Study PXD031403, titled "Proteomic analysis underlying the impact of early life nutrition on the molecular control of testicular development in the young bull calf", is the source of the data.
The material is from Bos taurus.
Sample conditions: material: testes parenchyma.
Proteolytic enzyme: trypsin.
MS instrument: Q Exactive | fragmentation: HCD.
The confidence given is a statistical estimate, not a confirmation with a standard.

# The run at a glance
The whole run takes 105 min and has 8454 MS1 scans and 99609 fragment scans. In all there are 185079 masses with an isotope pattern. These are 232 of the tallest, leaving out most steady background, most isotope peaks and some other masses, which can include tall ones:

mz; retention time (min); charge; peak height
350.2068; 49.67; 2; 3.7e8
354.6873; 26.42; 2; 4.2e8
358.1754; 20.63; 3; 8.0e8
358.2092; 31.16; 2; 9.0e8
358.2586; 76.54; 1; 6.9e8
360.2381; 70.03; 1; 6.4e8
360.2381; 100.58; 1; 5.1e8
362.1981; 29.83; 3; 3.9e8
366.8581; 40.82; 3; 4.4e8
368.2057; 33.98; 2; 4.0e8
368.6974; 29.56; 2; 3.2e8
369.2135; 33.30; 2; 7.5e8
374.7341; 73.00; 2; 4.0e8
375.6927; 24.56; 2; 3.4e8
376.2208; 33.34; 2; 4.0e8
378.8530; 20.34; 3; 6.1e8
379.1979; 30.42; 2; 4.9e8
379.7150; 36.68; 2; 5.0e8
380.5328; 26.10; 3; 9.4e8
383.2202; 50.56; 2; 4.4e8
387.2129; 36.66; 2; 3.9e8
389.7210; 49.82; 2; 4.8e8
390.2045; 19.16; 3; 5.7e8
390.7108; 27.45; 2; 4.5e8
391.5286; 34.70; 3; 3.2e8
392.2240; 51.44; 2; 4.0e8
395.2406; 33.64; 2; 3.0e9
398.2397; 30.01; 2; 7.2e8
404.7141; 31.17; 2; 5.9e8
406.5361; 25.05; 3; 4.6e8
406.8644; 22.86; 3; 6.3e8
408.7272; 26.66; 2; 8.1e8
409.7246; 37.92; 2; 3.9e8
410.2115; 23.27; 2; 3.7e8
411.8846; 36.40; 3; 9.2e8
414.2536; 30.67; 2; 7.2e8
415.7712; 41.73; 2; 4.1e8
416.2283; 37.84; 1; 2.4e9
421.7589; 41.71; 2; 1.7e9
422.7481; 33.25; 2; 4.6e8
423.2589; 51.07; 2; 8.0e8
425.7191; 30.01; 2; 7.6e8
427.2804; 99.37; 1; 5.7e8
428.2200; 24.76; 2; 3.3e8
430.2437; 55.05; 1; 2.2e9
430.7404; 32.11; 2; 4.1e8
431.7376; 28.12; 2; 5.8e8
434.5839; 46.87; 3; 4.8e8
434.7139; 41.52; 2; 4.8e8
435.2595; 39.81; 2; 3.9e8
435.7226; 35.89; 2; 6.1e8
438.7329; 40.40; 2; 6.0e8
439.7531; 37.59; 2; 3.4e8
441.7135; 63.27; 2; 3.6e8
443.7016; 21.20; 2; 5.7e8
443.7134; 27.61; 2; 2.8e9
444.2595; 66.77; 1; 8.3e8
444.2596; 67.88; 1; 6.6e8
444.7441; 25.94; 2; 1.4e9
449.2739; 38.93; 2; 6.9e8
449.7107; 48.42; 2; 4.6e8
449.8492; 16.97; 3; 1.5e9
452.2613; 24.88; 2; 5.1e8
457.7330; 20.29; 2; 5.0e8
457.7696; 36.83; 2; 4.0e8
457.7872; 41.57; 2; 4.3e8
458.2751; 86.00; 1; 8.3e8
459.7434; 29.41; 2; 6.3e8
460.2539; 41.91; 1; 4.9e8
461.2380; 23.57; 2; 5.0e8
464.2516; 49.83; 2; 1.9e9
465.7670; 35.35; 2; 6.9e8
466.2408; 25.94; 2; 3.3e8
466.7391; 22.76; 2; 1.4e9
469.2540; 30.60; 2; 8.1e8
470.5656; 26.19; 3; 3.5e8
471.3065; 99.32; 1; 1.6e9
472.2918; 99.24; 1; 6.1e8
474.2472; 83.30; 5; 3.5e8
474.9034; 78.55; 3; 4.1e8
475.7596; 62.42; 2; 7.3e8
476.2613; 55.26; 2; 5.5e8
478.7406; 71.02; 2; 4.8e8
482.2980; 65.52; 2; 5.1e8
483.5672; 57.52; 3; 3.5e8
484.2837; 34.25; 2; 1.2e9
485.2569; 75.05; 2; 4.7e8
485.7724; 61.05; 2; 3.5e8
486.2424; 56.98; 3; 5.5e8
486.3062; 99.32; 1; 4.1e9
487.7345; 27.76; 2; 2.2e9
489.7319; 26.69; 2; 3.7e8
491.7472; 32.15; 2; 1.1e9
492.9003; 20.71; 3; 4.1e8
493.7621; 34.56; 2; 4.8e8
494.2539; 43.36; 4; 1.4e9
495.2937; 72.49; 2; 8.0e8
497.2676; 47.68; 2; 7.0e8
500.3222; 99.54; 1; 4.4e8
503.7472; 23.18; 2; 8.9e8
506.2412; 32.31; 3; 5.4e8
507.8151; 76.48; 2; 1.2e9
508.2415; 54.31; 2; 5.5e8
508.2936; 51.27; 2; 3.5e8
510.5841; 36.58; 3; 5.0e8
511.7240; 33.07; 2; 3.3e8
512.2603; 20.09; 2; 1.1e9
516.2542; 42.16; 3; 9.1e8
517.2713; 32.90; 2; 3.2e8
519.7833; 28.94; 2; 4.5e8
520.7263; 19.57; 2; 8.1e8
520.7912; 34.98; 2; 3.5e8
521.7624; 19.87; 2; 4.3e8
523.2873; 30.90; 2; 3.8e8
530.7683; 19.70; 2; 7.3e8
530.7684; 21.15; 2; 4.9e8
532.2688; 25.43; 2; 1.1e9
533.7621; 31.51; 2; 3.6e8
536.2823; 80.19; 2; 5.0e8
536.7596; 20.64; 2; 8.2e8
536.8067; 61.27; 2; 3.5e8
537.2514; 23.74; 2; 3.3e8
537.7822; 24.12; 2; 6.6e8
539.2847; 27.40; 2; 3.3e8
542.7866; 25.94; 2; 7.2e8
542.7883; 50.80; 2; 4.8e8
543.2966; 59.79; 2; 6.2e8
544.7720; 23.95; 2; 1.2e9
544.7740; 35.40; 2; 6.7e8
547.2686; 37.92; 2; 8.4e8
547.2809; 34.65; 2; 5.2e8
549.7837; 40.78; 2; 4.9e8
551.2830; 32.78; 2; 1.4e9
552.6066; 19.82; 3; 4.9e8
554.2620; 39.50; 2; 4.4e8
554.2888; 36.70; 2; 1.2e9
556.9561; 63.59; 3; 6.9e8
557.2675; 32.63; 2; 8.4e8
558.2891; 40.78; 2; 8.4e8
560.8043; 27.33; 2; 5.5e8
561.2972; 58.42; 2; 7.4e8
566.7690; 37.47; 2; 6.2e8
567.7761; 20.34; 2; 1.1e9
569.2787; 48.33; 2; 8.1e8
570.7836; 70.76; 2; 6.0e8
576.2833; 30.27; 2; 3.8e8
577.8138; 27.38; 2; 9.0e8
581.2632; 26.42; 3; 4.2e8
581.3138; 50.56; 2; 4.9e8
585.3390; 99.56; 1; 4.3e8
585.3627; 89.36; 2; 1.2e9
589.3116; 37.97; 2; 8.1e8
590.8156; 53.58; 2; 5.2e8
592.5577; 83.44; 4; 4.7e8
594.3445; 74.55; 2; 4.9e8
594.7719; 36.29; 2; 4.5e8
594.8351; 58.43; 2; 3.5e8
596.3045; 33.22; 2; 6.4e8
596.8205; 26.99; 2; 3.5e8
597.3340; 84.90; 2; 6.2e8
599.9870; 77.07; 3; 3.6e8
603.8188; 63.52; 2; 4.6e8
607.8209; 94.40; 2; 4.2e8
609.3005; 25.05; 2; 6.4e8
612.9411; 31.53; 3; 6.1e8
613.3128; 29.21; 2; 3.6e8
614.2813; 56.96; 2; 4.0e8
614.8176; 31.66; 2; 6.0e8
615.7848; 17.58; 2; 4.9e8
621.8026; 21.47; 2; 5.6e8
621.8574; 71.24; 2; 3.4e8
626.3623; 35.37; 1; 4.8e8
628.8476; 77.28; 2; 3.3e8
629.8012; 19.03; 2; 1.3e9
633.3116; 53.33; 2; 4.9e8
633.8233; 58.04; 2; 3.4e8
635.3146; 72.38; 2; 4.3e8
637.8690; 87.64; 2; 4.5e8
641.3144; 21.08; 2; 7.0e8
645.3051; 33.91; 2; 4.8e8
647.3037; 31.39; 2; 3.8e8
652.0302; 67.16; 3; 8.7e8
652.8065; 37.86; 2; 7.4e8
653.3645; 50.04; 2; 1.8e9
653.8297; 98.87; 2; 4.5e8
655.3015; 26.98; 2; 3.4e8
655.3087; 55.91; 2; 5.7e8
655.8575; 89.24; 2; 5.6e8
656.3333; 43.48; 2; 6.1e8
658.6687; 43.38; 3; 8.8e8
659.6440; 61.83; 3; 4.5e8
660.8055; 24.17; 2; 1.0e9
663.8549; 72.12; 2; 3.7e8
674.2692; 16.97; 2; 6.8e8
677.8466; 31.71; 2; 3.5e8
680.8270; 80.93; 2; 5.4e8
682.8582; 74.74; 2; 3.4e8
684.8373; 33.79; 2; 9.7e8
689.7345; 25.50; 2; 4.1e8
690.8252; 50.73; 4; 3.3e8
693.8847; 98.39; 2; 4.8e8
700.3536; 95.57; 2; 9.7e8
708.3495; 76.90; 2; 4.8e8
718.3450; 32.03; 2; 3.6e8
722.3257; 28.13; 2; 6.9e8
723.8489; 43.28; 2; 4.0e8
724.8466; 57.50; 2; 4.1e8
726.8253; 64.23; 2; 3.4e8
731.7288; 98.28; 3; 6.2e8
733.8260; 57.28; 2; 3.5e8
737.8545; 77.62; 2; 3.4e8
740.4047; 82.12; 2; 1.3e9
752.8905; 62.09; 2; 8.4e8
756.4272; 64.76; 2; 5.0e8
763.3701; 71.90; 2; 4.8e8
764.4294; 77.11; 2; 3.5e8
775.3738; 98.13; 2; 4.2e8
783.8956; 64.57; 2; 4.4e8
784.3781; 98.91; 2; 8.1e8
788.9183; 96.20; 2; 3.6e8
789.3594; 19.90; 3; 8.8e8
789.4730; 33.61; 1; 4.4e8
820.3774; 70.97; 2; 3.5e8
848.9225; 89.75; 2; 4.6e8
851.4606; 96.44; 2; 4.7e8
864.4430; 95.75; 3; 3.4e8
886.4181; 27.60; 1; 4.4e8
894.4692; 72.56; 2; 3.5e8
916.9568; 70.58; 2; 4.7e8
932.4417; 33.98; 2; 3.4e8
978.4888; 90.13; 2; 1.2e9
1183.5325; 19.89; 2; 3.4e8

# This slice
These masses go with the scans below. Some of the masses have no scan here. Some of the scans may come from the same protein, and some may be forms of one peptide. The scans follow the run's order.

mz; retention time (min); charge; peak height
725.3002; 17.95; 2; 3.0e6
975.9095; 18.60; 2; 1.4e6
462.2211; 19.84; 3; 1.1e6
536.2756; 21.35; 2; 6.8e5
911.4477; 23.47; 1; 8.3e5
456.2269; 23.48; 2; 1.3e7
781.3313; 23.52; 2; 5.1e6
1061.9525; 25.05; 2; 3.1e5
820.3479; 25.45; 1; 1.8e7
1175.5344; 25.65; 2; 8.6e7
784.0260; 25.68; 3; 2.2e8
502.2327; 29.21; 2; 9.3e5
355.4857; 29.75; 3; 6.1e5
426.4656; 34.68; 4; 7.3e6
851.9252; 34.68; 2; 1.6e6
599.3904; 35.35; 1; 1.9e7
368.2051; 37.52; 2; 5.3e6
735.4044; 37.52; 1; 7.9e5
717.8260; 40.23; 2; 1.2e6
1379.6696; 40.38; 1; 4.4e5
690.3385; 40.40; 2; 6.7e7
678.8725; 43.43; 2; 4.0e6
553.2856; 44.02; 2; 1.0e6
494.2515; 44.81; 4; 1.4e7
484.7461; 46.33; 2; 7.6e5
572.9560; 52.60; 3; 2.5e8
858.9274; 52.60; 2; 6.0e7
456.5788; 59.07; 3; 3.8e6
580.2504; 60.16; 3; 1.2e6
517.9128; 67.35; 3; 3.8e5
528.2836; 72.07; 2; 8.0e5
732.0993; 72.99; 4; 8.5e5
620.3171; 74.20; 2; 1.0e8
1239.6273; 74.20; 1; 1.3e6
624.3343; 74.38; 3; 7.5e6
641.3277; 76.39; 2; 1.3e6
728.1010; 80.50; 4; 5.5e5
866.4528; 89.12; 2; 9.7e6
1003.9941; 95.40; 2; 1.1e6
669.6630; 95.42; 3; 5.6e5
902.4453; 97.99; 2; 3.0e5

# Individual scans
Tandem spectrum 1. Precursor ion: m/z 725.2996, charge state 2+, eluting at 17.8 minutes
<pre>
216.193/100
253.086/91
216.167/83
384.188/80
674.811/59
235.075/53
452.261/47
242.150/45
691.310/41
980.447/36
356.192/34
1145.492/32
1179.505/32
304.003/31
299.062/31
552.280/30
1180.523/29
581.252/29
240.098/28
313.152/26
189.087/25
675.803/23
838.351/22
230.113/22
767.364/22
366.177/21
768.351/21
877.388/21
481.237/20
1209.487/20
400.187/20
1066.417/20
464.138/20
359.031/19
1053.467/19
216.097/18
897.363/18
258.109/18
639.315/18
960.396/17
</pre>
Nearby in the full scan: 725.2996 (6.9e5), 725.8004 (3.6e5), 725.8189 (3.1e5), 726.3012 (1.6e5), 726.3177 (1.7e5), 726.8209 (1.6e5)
Candidate: APNTPASGANGDGSM[+15.9949]S (confidence 0.90)
Source protein: Protease 1 (P15636, Achromobacter lyticus), a common contaminant
Annotated peaks:
253.086 → y2
1066.417 → y12
384.188 → b4
481.237 → b5
552.280 → b6
639.315 → b7
767.364 → b9
1053.467 → b12
189.087 → y2-64
235.075 → y2-18
366.177 → b4-18
1179.505 → b14-18
356.192 → a4
216.097 → internal-ASG
313.152 → internal-PNT

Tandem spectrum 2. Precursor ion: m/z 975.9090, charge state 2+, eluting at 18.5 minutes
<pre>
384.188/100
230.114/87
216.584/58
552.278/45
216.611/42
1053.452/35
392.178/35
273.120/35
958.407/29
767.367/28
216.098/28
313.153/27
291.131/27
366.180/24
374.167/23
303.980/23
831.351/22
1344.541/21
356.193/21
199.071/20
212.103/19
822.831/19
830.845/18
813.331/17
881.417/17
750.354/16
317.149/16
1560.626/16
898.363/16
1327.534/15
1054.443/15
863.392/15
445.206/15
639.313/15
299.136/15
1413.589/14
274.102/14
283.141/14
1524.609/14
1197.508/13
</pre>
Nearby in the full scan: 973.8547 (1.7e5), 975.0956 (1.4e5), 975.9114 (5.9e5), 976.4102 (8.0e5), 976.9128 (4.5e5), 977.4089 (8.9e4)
Compared with scan 1, this peptide measures about 501.22 Da heavier. Recurring here: scan 1's b4, b6, b7, b9 and b12.
Candidate: APNTPASGANGDGSM[+15.9949]SQTQSG (confidence 0.99)
Source protein: Protease 1 (P15636, Achromobacter lyticus), a common contaminant
Annotated peaks:
291.131 → y3
392.178 → y4
898.363 → y9
283.141 → b3
384.188 → b4
552.278 → b6
639.313 → b7
767.367 → b9
881.417 → b10
1053.452 → b12
1197.508 → b14
1344.541 → b15
273.120 → y3-18
274.102 → y3-17
374.167 → y4-18
366.180 → b4-18
750.354 → b9-17
863.392 → b10-18
1327.534 → b15-17
1413.589 → b16-18
356.193 → a4
212.103 → internal-PN
216.098 → internal-NT
230.114 → internal-QT
313.153 → internal-PNT
445.206 → internal-SQTQ

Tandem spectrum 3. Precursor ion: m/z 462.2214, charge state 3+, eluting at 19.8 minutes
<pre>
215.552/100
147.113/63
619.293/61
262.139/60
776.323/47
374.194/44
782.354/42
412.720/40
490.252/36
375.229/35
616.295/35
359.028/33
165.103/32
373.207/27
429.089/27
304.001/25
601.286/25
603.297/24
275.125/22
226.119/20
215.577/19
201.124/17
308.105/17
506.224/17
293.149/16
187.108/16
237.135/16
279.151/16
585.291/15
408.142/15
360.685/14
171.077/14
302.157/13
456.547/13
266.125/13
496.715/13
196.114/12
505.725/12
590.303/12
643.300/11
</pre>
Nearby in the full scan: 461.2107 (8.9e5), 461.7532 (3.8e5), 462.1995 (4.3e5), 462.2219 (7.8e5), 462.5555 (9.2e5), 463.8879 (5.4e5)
Candidate: VHHQTYEDIDK (confidence 0.99)
Source protein: Small ribosomal subunit protein mS22 (MRPS22, P82649)
Annotated peaks:
147.113 → y1
262.139 → y2
375.229 → y3
490.252 → y4
619.293 → y5
782.354 → y6
643.300 → y10(2+)
237.135 → b2
374.194 → b3
603.297 → b5
302.157 → b5(2+)
505.725 → b8(2+)
601.286 → y5-18
585.291 → b5-18
293.149 → b5-18(2+)
496.715 → b8-18(2+)
456.547 → prec-17(3+)
266.125 → internal-HQ
275.125 → internal-HH
408.142 → internal-YED

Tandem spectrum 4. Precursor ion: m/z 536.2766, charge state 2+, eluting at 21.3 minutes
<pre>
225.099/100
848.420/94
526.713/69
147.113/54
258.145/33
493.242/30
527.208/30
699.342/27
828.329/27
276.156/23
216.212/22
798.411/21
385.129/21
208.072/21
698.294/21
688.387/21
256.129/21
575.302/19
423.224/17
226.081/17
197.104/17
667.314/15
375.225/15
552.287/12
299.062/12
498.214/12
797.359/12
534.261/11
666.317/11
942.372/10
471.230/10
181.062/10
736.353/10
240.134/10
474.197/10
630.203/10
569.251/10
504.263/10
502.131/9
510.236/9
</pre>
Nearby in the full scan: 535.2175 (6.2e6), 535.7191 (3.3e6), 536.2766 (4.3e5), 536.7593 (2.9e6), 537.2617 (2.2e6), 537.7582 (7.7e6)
Candidate: SSVVTQHDAK (confidence 0.70)
Source protein: Tyrosine--tRNA ligase, cytoplasmic (YARS1, Q29465), if the peptide is right
Annotated peaks:
147.113 → y1
699.342 → y6
798.411 → y7
256.129 → b3-18

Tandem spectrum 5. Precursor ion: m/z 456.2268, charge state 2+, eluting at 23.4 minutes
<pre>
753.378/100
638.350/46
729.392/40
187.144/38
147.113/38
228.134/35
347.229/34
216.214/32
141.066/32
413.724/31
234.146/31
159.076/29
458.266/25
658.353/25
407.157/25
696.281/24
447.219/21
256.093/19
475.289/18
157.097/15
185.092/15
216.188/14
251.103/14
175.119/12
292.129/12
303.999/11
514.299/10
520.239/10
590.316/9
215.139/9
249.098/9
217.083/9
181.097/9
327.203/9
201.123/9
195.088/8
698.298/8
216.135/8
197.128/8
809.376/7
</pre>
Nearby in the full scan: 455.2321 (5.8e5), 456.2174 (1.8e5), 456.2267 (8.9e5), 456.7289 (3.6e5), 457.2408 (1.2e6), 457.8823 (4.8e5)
Candidate: GTDYQLSK (confidence 0.99)
Source protein: Tyrosine--tRNA ligase, cytoplasmic (YARS1, Q29465)
Annotated peaks:
147.113 → y1
234.146 → y2
347.229 → y3
475.289 → y4
638.350 → y5
753.378 → y6
159.076 → b2
216.135 → y2-18
458.266 → y4-17
141.066 → b2-18
256.093 → b3-18
447.219 → prec-18(2+)
201.123 → internal-LS
217.083 → internal-TD
292.129 → internal-YQ
407.157 → internal-DYQ
520.239 → internal-DYQL

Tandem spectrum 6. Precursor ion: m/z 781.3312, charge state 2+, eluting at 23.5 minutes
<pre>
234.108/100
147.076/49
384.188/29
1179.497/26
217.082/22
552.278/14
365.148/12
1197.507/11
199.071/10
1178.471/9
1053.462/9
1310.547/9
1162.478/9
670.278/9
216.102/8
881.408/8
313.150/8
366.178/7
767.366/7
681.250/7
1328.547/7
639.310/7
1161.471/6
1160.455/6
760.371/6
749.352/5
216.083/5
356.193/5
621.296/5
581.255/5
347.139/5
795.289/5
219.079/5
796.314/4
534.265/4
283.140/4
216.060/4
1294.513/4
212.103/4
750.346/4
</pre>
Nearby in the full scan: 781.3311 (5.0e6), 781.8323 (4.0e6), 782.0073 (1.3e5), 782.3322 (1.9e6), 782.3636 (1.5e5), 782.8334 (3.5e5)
Relative to scan 1, the neutral mass is about 112.06 Da heavier. Shared peaks include scan 1's b4, b6, b7, b9 and b12. Moved by the same mass: that scan's y2 to 365.148 (y3 here), y12 to 1178.471 (y13 here).
Candidate: APNTPASGANGDGSMSQ (confidence 0.99)
Source protein: Protease 1 (P15636, Achromobacter lyticus), a common contaminant
Annotated peaks:
147.076 → y1
234.108 → y2
365.148 → y3
681.250 → y7
795.289 → y8
1178.471 → y13
283.140 → b3
384.188 → b4
552.278 → b6
639.310 → b7
767.366 → b9
881.408 → b10
1053.462 → b12
1197.507 → b14
1328.547 → b15
217.082 → y2-17
347.139 → y3-18
1160.455 → y13-18
366.178 → b4-18
534.265 → b6-18
621.296 → b7-18
749.352 → b9-18
750.346 → b9-17
1179.497 → b14-18
1310.547 → b15-18
356.193 → a4
212.103 → internal-PN
219.079 → internal-SM
313.150 → internal-PNT

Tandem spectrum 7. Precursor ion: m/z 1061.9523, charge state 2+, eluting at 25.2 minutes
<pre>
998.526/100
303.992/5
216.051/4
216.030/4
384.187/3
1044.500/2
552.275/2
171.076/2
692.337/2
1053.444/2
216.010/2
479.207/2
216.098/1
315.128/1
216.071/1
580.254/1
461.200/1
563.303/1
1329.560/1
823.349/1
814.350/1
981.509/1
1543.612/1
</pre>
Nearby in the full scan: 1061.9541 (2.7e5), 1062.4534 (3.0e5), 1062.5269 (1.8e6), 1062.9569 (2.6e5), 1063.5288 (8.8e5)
Compared with scan 6, the neutral mass is about 561.24 Da heavier. Shared peaks include scan 6's b4, b6 and b12.
Candidate: APNTPASGANGDGSMSQTQSGST (confidence 0.60)
Source protein: Protease 1 (P15636, Achromobacter lyticus), a common contaminant, if the peptide is right
Annotated peaks:
479.207 → y5
580.254 → y6
384.187 → b4
552.275 → b6
1053.444 → b12
461.200 → y5-18

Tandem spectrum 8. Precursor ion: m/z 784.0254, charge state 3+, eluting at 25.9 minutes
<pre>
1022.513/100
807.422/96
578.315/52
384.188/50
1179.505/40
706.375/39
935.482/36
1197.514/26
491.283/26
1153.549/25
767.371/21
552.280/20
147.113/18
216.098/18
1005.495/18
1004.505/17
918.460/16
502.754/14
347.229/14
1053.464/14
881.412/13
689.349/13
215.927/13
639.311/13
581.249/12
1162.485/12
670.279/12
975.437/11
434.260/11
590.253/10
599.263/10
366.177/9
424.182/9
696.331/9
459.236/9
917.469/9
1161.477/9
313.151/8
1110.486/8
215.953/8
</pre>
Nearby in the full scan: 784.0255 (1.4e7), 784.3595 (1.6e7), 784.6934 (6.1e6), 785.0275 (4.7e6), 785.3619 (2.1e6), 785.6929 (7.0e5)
Relative to scan 6, the neutral mass is about 788.41 Da heavier. Shared peaks include scan 6's b4, b6, b7, b9, b10, b12 and b14. Shifted by that mass: scan 6's y1 to 935.482 (y9 here), y2 to 1022.513 (y10 here), y3 to 1153.549 (y11 here).
Candidate: APNTPASGANGDGSMSQTQSGSTVK (confidence 0.98)
Source protein: Protease 1 (P15636, Achromobacter lyticus), a common contaminant
Annotated peaks:
147.113 → y1
347.229 → y3
434.260 → y4
491.283 → y5
578.315 → y6
706.375 → y7
807.422 → y8
935.482 → y9
1022.513 → y10
1153.549 → y11
384.188 → b4
552.280 → b6
639.311 → b7
696.331 → b8
767.371 → b9
881.412 → b10
1053.464 → b12
1110.486 → b13
1197.514 → b14
689.349 → y7-17
917.469 → y9-18
918.460 → y9-17
459.236 → y9-18(2+)
1004.505 → y10-18
1005.495 → y10-17
502.754 → y10-18(2+)
975.437 → y21-17(2+)
366.177 → b4-18
1179.505 → b14-18
216.098 → internal-NT
313.151 → internal-PNT

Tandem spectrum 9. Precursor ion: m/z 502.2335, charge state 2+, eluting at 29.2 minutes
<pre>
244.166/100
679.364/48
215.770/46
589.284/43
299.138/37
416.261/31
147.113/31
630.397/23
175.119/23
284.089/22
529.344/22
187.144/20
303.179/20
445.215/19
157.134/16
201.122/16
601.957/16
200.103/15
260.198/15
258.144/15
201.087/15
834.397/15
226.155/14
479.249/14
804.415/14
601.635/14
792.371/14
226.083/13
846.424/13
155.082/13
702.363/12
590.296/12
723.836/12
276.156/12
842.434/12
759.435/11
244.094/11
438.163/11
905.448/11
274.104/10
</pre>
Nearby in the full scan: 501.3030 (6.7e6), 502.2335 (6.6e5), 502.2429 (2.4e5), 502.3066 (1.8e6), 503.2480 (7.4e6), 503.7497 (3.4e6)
Candidate: [+42.0106]-GDSLSPEEK (confidence 0.99)
Source protein: Tyrosine--tRNA ligase, cytoplasmic (YARS1, Q29465)
Annotated peaks:
147.113 → y1
276.156 → y2
589.284 → y5
702.363 → y6
258.144 → y2-18
284.089 → b3-18
274.104 → a3

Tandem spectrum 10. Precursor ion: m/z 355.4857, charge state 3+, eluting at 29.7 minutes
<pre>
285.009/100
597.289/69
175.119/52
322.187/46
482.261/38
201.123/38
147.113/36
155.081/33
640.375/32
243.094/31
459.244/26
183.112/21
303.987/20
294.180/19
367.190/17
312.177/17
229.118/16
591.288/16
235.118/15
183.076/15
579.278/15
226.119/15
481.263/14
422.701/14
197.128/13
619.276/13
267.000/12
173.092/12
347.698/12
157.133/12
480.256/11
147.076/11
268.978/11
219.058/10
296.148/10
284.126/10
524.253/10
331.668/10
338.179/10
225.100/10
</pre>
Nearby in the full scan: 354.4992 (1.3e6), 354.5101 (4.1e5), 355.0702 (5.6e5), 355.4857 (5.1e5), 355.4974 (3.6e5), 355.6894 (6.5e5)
Candidate: DPHYDDFR (confidence 0.85)
Source protein: Lipolysis stimulated lipoprotein receptor (LSR, A0A3Q1MSQ4)
Annotated peaks:
175.119 → y1
322.187 → y2

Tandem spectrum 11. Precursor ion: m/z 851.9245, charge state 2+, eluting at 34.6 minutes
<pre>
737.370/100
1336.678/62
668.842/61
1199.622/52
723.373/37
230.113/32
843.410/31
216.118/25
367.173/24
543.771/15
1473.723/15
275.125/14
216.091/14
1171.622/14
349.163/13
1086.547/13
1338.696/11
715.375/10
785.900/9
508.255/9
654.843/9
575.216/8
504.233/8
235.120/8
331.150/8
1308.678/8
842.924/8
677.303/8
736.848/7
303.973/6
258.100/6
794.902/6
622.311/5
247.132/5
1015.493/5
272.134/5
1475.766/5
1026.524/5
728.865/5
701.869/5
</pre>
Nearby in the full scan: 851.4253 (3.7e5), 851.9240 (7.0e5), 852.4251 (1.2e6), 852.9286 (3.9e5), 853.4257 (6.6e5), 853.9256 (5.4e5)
Candidate: RDQNYPGAIAIHHPN (confidence 0.99)
Source protein: Protease 1 (P15636, Achromobacter lyticus), a common contaminant
Annotated peaks:
230.113 → y2
367.173 → y3
504.233 → y4
272.134 → b2
677.303 → b5
1015.493 → b9
508.255 → b9(2+)
1086.547 → b10
543.771 → b10(2+)
1199.622 → b11
1336.678 → b12
668.842 → b12(2+)
1473.723 → b13
737.370 → b13(2+)
785.900 → b14(2+)
349.163 → y3-18
728.865 → b13-17(2+)
1171.622 → a11
1308.678 → a12
842.924 → prec-18(2+)
843.410 → prec-17(2+)
235.120 → internal-HP
247.132 → internal-HH-28
275.125 → internal-HH

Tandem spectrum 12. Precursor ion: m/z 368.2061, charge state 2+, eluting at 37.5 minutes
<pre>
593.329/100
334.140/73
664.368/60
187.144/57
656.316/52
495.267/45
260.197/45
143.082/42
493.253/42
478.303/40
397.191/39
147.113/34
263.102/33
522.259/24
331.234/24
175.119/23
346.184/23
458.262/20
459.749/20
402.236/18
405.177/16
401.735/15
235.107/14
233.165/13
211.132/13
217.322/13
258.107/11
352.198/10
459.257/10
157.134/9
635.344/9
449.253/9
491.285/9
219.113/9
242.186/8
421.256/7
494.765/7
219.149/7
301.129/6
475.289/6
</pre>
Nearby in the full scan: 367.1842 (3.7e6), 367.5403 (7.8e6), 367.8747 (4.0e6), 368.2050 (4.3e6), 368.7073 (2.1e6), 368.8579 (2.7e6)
Candidate: AADFALK (confidence 0.99)
Source protein: Nicotinate-nucleotide pyrophosphorylase [carboxylating] (QPRT, Q3T063)
Annotated peaks:
147.113 → y1
260.197 → y2
331.234 → y3
478.303 → y4
593.329 → y5
664.368 → y6
143.082 → b2
258.107 → b3
405.177 → b4
242.186 → y2-18
334.140 → internal-ADF

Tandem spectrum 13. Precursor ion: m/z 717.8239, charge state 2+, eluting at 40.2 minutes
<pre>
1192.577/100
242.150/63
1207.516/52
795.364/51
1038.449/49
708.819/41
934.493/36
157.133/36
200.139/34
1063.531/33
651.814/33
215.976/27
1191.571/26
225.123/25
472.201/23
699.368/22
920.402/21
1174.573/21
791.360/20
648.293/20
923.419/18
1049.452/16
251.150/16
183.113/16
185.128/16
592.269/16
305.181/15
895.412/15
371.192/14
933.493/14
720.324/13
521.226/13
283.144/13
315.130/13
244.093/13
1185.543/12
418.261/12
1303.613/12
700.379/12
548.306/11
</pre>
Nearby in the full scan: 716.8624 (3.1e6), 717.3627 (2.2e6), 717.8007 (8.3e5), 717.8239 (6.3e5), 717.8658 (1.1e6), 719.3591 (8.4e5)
Candidate: QVSAEEAQAWC[+57.0215]R (confidence 0.99)
Source protein: small monomeric GTPase (RAB9A, Q08DW1)
Annotated peaks:
521.226 → y3
592.269 → y4
720.324 → y5
791.360 → y6
920.402 → y7
1049.452 → y8
1207.516 → y10
200.139 → a2
708.819 → prec-18(2+)
Probably co-isolated: IQEEGTEVELTGK, 2+, precursor 716.86. Ions: b2 242.150, y3 305.181, b3 371.192, y9 933.493, y11 1191.571

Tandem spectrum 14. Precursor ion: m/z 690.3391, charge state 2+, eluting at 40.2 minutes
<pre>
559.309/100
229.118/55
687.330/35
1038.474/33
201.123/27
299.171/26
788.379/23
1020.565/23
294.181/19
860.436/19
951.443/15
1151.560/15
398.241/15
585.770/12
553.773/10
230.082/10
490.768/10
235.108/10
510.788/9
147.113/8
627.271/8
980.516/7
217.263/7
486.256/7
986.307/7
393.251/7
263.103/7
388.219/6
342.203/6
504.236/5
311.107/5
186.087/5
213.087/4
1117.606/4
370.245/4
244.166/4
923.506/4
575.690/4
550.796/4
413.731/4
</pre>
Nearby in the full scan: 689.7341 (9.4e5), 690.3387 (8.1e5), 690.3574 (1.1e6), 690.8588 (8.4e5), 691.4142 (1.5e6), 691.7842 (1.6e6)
Candidate: VEISYTPSDGSPK (confidence 0.99)
Source protein: Isocitrate dehydrogenase [NADP] cytoplasmic (IDH1, Q9XSG3)
Annotated peaks:
147.113 → y1
244.166 → y2
388.219 → y4
687.330 → y7
788.379 → y8
951.443 → y9
1038.474 → y10
1151.560 → y11
229.118 → b2
342.203 → b3
201.123 → a2

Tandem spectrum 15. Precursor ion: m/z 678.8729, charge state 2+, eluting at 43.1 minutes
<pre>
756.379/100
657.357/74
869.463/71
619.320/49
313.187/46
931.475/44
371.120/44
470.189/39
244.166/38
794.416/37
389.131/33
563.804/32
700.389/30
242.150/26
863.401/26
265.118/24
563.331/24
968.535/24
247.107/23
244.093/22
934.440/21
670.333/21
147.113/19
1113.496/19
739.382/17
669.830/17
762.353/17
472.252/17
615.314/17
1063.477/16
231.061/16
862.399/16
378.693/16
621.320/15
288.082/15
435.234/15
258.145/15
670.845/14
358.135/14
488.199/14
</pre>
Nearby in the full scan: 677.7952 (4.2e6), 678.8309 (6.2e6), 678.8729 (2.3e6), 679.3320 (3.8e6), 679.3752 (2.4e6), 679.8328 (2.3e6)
Candidate: GAIAIHHPNVAEK (confidence 0.99)
Source protein: Protease 1 (P15636, Achromobacter lyticus), a common contaminant
Annotated peaks:
147.113 → y1
657.357 → y6
794.416 → y7
931.475 → y8
242.150 → b3
313.187 → b4
563.331 → b6
700.389 → b7
258.145 → y2-18

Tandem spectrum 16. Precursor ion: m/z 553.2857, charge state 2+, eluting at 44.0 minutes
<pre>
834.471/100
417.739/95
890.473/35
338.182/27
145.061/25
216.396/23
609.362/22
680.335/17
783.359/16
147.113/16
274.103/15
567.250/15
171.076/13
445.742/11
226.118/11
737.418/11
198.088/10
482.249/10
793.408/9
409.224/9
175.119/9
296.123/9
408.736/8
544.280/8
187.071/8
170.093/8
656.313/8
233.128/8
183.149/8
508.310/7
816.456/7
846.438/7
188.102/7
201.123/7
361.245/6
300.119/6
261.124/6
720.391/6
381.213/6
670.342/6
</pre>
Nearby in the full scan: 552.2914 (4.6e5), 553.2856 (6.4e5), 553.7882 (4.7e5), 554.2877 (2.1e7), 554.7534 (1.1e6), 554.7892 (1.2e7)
Candidate: QSPLLNDYR (confidence 0.99)
Source protein: Retrotransposon Gag-like protein 8 (RTL8A, Q1JQ94)
Annotated peaks:
175.119 → y1
338.182 → y2
567.250 → y4
680.335 → y5
890.473 → y7
445.742 → y7(2+)
198.088 → b2-18
296.123 → b3-17
188.102 → a2
544.280 → prec-18(2+)

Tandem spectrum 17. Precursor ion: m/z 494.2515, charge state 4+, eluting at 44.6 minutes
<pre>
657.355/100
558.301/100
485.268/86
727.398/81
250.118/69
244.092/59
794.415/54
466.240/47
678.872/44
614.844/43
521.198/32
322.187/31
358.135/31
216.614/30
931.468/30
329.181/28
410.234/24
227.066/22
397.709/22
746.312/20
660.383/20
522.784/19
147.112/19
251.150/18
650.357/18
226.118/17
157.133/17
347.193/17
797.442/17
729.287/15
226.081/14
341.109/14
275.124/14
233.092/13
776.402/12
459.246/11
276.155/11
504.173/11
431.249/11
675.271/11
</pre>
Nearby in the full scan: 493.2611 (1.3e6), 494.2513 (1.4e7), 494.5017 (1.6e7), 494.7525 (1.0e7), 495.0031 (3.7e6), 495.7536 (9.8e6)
Compared with scan 15, this peptide measures about 617.25 Da heavier. Shared peaks include that scan's y1, y6, y7 and y8.
Candidate: DQNYPGAIAIHHPNVAEK (confidence 0.99)
Source protein: Protease 1 (P15636, Achromobacter lyticus), a common contaminant
Annotated peaks:
147.112 → y1
276.155 → y2
347.193 → y3
657.355 → y6
329.181 → y6(2+)
794.415 → y7
397.709 → y7(2+)
931.468 → y8
466.240 → y8(2+)
522.784 → y9(2+)
558.301 → y10(2+)
614.844 → y11(2+)
410.234 → y11(3+)
650.357 → y12(2+)
678.872 → y13(2+)
727.398 → y14(2+)
485.268 → y14(3+)
244.092 → b2
358.135 → b3
521.198 → b4
675.271 → b6
746.312 → b7
776.402 → y7-18
226.081 → b2-18
227.066 → b2-17
341.109 → b3-17
504.173 → b4-17
729.287 → b7-17
226.118 → internal-PGA
251.150 → internal-IH
275.124 → internal-HH
322.187 → internal-AIH
459.246 → internal-AIHH

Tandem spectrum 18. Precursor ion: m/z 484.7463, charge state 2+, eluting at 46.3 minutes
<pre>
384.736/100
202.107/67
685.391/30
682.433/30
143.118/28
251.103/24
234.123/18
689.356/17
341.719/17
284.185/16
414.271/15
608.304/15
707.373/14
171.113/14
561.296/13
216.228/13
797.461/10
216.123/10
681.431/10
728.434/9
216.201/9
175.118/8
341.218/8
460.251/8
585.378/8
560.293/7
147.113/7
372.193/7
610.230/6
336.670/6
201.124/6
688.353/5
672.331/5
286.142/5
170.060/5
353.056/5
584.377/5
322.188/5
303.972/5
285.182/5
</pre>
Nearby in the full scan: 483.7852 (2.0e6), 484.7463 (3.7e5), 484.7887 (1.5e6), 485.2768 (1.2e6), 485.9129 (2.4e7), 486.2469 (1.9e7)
Candidate: NFVGEFQK (confidence 0.90)
Source protein: E3 ubiquitin-protein ligase (DTX3L, E1BH71)
Annotated peaks:
147.113 → y1
608.304 → y5
707.373 → y6
689.356 → y6-18
234.123 → a2
Probably co-isolated: AVDPGLPAVK, 2+, precursor 483.79. Ions: b2 171.113, b3 286.142, y4 414.271, y6 584.377, y7 681.431

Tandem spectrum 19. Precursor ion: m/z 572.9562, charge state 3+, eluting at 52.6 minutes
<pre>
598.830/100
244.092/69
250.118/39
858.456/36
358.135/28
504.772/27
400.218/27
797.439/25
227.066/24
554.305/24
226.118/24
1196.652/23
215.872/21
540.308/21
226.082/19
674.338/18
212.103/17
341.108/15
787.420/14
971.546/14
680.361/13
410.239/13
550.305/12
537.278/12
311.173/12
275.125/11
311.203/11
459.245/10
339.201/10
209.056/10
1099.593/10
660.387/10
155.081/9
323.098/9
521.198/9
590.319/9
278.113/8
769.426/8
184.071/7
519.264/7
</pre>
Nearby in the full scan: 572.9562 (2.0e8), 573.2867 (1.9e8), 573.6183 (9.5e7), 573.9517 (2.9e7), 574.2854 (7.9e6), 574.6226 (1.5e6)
Relative to scan 17, the neutral mass is about 257.13 Da lighter. The peaks in common include scan 17's b2, b3 and b4. Moved by the same mass, divided by the ion's charge: that scan's y6 to 400.218 (y4 here), y7 to 537.278 (y5 here), y8 to 674.338 (y6 here), y13(2+) to 550.305 (y11(2+) here), y14(2+) to 598.830 (y12(2+) here).
Candidate: DQNYPGAIAIHHPNVA (confidence 0.99)
Source protein: Protease 1 (P15636, Achromobacter lyticus), a common contaminant
Annotated peaks:
400.218 → y4
537.278 → y5
674.338 → y6
787.420 → y7
858.456 → y8
971.546 → y9
1099.593 → y11
550.305 → y11(2+)
1196.652 → y12
598.830 → y12(2+)
680.361 → y13(2+)
244.092 → b2
358.135 → b3
521.198 → b4
590.319 → y12-17(2+)
226.082 → b2-18
227.066 → b2-17
341.108 → b3-17
155.081 → internal-PG
212.103 → internal-PN
226.118 → internal-PGA
250.118 → internal-NY-28
275.125 → internal-HH
278.113 → internal-NY
311.173 → internal-PNV
339.201 → internal-PGAI
410.239 → internal-PGAIA
459.245 → internal-AIHH

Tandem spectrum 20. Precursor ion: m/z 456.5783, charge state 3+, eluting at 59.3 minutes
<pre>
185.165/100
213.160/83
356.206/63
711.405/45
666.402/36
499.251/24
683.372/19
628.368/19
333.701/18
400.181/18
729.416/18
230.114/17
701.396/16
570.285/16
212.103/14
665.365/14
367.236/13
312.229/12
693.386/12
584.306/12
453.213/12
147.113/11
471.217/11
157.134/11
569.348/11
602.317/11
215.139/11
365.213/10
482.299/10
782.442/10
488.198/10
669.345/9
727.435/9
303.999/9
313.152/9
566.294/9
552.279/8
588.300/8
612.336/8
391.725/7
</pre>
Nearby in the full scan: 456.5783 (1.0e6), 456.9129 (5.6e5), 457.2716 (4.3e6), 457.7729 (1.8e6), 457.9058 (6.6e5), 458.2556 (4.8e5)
Candidate: TQEELTPFFKK (confidence 0.99)
Source protein: Apolipoprotein A-II (APOA2, P81644)
Annotated peaks:
147.113 → y1
569.348 → y4
666.402 → y5
333.701 → y5(2+)
230.114 → b2
488.198 → b4
212.103 → b2-18

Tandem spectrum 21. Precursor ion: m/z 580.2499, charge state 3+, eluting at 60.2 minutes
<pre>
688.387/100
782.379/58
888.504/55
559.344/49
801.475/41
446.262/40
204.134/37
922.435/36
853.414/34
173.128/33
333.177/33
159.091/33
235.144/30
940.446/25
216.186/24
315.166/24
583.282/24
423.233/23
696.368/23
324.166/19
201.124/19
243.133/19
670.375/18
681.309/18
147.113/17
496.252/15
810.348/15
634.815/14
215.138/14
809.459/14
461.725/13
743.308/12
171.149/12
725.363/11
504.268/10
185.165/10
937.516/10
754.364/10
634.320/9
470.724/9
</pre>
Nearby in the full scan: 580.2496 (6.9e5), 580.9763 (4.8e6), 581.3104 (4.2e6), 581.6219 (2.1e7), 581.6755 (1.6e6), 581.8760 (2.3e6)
Candidate: GGFHESQWEEEFEK (confidence 0.90)
Source protein: Tetratricopeptide repeat protein 4 (TTC4, Q5EA11)
Annotated peaks:
147.113 → y1
681.309 → y5
810.348 → y6
743.308 → b7
159.091 → imm(W)
Probably co-isolated: VSHVSTGGGASLELLEGK, 3+, precursor 580.98. Ions: y2 204.134, b3 324.166, y3 333.177, b4 423.233, y4 446.262, y5 559.344, y6 688.387, b8 725.363, b9 782.379, y7 801.475, b10 853.414, y8 888.504, b11 940.446

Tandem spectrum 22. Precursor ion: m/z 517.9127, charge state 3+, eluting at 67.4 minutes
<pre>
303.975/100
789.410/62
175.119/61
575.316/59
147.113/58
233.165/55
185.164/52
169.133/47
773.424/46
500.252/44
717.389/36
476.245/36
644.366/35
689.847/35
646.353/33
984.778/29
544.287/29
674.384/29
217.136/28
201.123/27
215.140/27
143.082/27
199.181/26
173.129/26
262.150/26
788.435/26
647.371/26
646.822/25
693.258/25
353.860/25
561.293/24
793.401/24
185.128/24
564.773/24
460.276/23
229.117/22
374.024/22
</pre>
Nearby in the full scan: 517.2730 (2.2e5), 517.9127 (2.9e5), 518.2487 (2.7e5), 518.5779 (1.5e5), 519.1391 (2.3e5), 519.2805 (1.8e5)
Candidate: C[+57.0215]SGVASMAAAAVETAR (confidence 0.90)
Source protein: Nicotinate-nucleotide pyrophosphorylase [carboxylating] (QPRT, Q3T063)
Annotated peaks:
175.119 → y1
476.245 → y4
575.316 → y5
646.353 → y6
717.389 → y7
788.435 → y8

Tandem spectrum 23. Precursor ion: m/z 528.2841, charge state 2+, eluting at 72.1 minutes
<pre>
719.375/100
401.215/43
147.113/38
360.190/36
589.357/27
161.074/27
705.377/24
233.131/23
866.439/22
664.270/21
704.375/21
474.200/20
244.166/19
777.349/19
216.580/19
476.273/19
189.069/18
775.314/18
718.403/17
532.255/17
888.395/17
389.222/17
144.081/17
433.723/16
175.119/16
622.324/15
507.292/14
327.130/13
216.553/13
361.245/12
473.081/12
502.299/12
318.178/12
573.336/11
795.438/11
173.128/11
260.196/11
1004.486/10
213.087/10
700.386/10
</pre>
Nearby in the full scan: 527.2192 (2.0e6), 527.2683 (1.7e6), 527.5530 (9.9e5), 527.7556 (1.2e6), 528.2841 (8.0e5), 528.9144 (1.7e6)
Candidate: M[+15.9949]IQIYFPK (confidence 0.90)
Source protein: Small ribosomal subunit protein mS22 (MRPS22, P82649)
Annotated peaks:
147.113 → y1
244.166 → y2
795.438 → y6
233.131 → a2

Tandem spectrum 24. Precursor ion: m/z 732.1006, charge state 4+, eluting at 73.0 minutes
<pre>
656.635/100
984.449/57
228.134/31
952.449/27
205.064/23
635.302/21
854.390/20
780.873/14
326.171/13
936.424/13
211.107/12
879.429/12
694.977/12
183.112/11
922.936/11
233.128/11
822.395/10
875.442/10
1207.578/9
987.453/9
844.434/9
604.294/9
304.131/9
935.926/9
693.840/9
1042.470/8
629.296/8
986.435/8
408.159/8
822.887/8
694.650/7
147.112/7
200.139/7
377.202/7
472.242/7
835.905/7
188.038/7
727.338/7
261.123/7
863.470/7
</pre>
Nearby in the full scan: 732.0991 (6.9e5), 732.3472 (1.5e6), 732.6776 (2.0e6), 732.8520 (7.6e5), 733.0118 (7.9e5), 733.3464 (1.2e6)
Candidate: GM[+15.9949]VPLDPVQESSSFDLPHEPTQSHFK (confidence 0.60)
Source protein: Zinc finger protein with KRAB and SCAN domains 1 (ZKSCAN1, E1BIL7), if the peptide is right
Annotated peaks:
147.112 → y1
844.434 → y7
1207.578 → y10
604.294 → y10(2+)
205.064 → b2
304.131 → b3
629.296 → b6
1042.470 → y18-17(2+)

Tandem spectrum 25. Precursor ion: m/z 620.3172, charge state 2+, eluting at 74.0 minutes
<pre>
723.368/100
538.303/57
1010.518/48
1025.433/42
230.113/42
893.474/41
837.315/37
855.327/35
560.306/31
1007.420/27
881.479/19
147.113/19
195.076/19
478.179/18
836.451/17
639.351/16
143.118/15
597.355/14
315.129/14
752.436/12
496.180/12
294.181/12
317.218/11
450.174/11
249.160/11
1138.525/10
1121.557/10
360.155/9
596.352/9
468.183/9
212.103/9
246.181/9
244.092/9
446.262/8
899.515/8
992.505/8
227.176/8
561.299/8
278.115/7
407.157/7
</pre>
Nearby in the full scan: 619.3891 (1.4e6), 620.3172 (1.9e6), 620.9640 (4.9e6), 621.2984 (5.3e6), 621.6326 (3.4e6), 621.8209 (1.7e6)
Relative to scan 20, the neutral mass is about 128.09 Da lighter. The peaks in common include scan 20's b2 and y1. Shifted by that mass: scan 20's y5 to 538.303 (y4 here).
Candidate: TQEELTPFFK (confidence 0.99)
Source protein: Apolipoprotein A-II (APOA2, P81644)
Annotated peaks:
147.113 → y1
294.181 → y2
538.303 → y4
639.351 → y5
752.436 → y6
881.479 → y7
1010.518 → y8
230.113 → b2
992.505 → y8-18
1121.557 → y9-17
212.103 → b2-18
Probably co-isolated: EDNHPFDLGLYNEAVK, 3+, precursor 620.96. Ions: y2 246.181, y3 317.218, y4 446.262, b4 496.180, y5 560.306, y6 723.368, y7 836.451, b7 855.327, y8 893.474, b9 1025.433, b10 1138.525

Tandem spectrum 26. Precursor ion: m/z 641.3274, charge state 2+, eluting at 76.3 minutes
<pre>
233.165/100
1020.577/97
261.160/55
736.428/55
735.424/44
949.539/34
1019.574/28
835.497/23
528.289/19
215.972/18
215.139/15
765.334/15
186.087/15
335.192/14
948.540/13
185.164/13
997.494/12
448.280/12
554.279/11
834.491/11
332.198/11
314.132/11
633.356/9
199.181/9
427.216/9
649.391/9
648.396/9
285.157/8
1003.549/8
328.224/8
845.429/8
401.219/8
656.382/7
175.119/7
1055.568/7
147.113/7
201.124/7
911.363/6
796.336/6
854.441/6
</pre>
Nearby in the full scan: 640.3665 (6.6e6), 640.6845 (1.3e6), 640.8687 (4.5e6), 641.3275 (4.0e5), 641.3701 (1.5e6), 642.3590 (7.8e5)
Candidate: GVQGFQEFLEK (confidence 0.60)
Source protein: Family with sequence similarity 120 member C (FAM120C, A0AAA9SHG0), if the peptide is right
Annotated peaks:
147.113 → y1
997.494 → y8
285.157 → b3
554.279 → y9-18(2+)
Probably co-isolated: FLANVSTVLTSK, 2+, precursor 640.37. Ions: b2 261.160, b3 332.198, y3 335.192, y6 648.396, y7 735.424, y8 834.491, y9 948.540, y10 1019.574

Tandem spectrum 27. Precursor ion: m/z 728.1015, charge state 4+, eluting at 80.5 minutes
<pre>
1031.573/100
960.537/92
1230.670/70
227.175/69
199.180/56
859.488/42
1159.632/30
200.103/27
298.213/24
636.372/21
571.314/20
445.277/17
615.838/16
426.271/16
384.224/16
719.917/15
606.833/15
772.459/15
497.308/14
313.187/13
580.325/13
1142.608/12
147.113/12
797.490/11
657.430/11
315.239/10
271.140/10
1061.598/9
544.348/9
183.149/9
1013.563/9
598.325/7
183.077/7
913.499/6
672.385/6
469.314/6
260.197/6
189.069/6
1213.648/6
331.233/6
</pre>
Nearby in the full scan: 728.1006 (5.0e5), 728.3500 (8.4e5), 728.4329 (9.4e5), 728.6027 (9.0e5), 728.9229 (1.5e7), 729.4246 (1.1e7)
Candidate: GMVPLDPVQESSSFDLPHEPTQSHFK (confidence 0.50); alternatively FEASKNDLGGC[+57.0215]NGASSMAVIKDYYALK (confidence 0.05)
More than one sequence is compatible with the scan.
Source protein: Zinc finger protein with KRAB and SCAN domains 1 (ZKSCAN1, E1BIL7), if the peptide is right
Annotated peaks, taking the likeliest candidate:
147.113 → y1
189.069 → b2
Probably co-isolated: ILAQATSDLVNAIK, 2+, precursor 728.92. Ions: b2 227.175, y2 260.197, b3 298.213, y3 331.233, b4 426.271, y4 445.277, b5 497.308, y5 544.348, y6 657.430, y7 772.459, y8 859.488, b9 913.499, y9 960.537, y10 1031.573, y11 1159.632, y12 1230.670

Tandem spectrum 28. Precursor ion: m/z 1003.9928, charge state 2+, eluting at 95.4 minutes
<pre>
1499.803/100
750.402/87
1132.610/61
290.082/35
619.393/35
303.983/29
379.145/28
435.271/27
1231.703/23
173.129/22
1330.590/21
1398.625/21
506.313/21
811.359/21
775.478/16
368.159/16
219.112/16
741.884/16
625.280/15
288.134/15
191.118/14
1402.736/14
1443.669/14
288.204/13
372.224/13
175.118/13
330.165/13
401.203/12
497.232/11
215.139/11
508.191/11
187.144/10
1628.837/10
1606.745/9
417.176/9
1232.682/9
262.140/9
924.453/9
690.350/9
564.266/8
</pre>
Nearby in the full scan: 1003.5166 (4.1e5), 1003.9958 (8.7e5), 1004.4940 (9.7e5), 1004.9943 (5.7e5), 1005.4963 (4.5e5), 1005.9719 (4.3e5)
Candidate: AFC[+57.0215]EPGNVENNGVLAFIR (confidence 0.99)
Source protein: Tyrosine--tRNA ligase, cytoplasmic (YARS1, Q29465)
Annotated peaks:
175.118 → y1
288.204 → y2
435.271 → y3
506.313 → y4
619.393 → y5
775.478 → y7
1132.610 → y10
1231.703 → y11
1402.736 → y13
1499.803 → y14
750.402 → y14(2+)
1628.837 → y15
219.112 → b2
379.145 → b3
508.191 → b4
741.884 → y14-17(2+)
191.118 → a2
290.082 → internal-C[+57.0215]E
497.232 → internal-PGNVE

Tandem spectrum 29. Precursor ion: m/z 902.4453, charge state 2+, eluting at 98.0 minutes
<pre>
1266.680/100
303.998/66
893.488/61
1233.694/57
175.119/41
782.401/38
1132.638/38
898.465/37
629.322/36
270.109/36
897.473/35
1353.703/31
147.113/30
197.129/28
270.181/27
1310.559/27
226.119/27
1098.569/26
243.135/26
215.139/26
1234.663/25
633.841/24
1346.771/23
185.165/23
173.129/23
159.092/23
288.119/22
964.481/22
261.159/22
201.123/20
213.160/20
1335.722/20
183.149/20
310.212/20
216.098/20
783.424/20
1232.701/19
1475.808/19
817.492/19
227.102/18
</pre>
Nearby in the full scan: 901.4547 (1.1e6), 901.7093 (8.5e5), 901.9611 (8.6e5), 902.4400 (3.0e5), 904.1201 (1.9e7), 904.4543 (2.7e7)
Candidate: ASEYSPASLDTFGAFLK (confidence 0.90)
Source protein: Zinc finger protein with KRAB and SCAN domains 1 (ZKSCAN1, E1BIL7)
Annotated peaks:
147.113 → y1
898.465 → y8
1266.680 → y12
633.841 → y12(2+)
1353.703 → y13
288.119 → b3
270.109 → b3-18

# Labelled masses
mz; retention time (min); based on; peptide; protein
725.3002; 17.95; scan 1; APNTPASGANGDGSM[+15.9949]S; Protease 1 (P15636) of Achromobacter lyticus, a contaminant
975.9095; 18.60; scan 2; APNTPASGANGDGSM[+15.9949]SQTQSG; Protease 1 (P15636) of Achromobacter lyticus, a contaminant
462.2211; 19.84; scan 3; VHHQTYEDIDK; MRPS22
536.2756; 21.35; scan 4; SSVVTQHDAK (uncertain); YARS1, if the peptide is right
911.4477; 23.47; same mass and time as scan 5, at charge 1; GTDYQLSK; YARS1
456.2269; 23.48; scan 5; GTDYQLSK; YARS1
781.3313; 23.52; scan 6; APNTPASGANGDGSMSQ; Protease 1 (P15636) of Achromobacter lyticus, a contaminant
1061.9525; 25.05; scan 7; APNTPASGANGDGSMSQTQSGST (uncertain); Protease 1 (P15636) of Achromobacter lyticus, a contaminant, if the peptide is right
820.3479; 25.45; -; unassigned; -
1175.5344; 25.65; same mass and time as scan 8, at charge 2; APNTPASGANGDGSMSQTQSGSTVK; Protease 1 (P15636) of Achromobacter lyticus, a contaminant
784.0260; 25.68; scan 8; APNTPASGANGDGSMSQTQSGSTVK; Protease 1 (P15636) of Achromobacter lyticus, a contaminant
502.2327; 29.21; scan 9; [+42.0106]-GDSLSPEEK; YARS1
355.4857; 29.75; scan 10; DPHYDDFR; LSR
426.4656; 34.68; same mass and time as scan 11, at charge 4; RDQNYPGAIAIHHPN; Protease 1 (P15636) of Achromobacter lyticus, a contaminant
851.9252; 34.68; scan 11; RDQNYPGAIAIHHPN; Protease 1 (P15636) of Achromobacter lyticus, a contaminant
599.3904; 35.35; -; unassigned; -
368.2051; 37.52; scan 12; AADFALK; QPRT
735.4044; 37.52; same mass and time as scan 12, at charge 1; AADFALK; QPRT
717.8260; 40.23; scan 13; QVSAEEAQAWC[+57.0215]R; RAB9A
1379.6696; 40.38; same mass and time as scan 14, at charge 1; VEISYTPSDGSPK; IDH1
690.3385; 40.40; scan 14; VEISYTPSDGSPK; IDH1
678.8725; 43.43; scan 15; GAIAIHHPNVAEK; Protease 1 (P15636) of Achromobacter lyticus, a contaminant
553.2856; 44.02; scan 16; QSPLLNDYR; RTL8A
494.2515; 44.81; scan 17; DQNYPGAIAIHHPNVAEK; Protease 1 (P15636) of Achromobacter lyticus, a contaminant
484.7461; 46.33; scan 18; NFVGEFQK; DTX3L
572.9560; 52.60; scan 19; DQNYPGAIAIHHPNVA; Protease 1 (P15636) of Achromobacter lyticus, a contaminant
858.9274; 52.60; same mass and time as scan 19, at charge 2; DQNYPGAIAIHHPNVA; Protease 1 (P15636) of Achromobacter lyticus, a contaminant
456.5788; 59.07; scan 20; TQEELTPFFKK; APOA2
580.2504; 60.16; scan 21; GGFHESQWEEEFEK; TTC4
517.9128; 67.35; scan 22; C[+57.0215]SGVASMAAAAVETAR; QPRT
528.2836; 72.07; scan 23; M[+15.9949]IQIYFPK; MRPS22
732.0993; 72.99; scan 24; GM[+15.9949]VPLDPVQESSSFDLPHEPTQSHFK (uncertain); ZKSCAN1, if the peptide is right
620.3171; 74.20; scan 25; TQEELTPFFK; APOA2
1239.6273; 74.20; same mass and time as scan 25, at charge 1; TQEELTPFFK; APOA2
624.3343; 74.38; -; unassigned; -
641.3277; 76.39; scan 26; GVQGFQEFLEK (uncertain); FAM120C, if the peptide is right
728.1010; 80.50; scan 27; GMVPLDPVQESSSFDLPHEPTQSHFK (only a guess); ZKSCAN1, if the peptide is right
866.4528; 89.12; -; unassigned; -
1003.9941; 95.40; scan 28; AFC[+57.0215]EPGNVENNGVLAFIR; YARS1
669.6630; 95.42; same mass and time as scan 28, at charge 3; AFC[+57.0215]EPGNVENNGVLAFIR; YARS1
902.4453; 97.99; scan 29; ASEYSPASLDTFGAFLK; ZKSCAN1

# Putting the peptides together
- Scans 1, 2, 6, 8, 11, 15, 17 and 19: 8 peptides of Protease 1 (P15636, Achromobacter lyticus), a common contaminant. These scans cover residues 287-311 and 342-360 of its 653 residues. Scan 7 may belong here too.
- Scans 3 and 23: 2 peptides of Small ribosomal subunit protein mS22 (MRPS22, P82649). These scans cover residues 191-198 and 244-254 of its 359 residues.
- Scans 5, 9 and 28: 3 peptides of Tyrosine--tRNA ligase, cytoplasmic (YARS1, Q29465). These scans cover residues 2-10, 120-127 and 248-265 of its 528 residues. Scan 4 may belong here too.
- Scans 12 and 22: 2 peptides of Nicotinate-nucleotide pyrophosphorylase [carboxylating] (QPRT, Q3T063). These scans cover residues 111-126 and 191-197 of its 299 residues.
- Scans 20 and 25: 2 peptides of Apolipoprotein A-II (APOA2, P81644). These scans cover residues 68-78 of its 100 residues.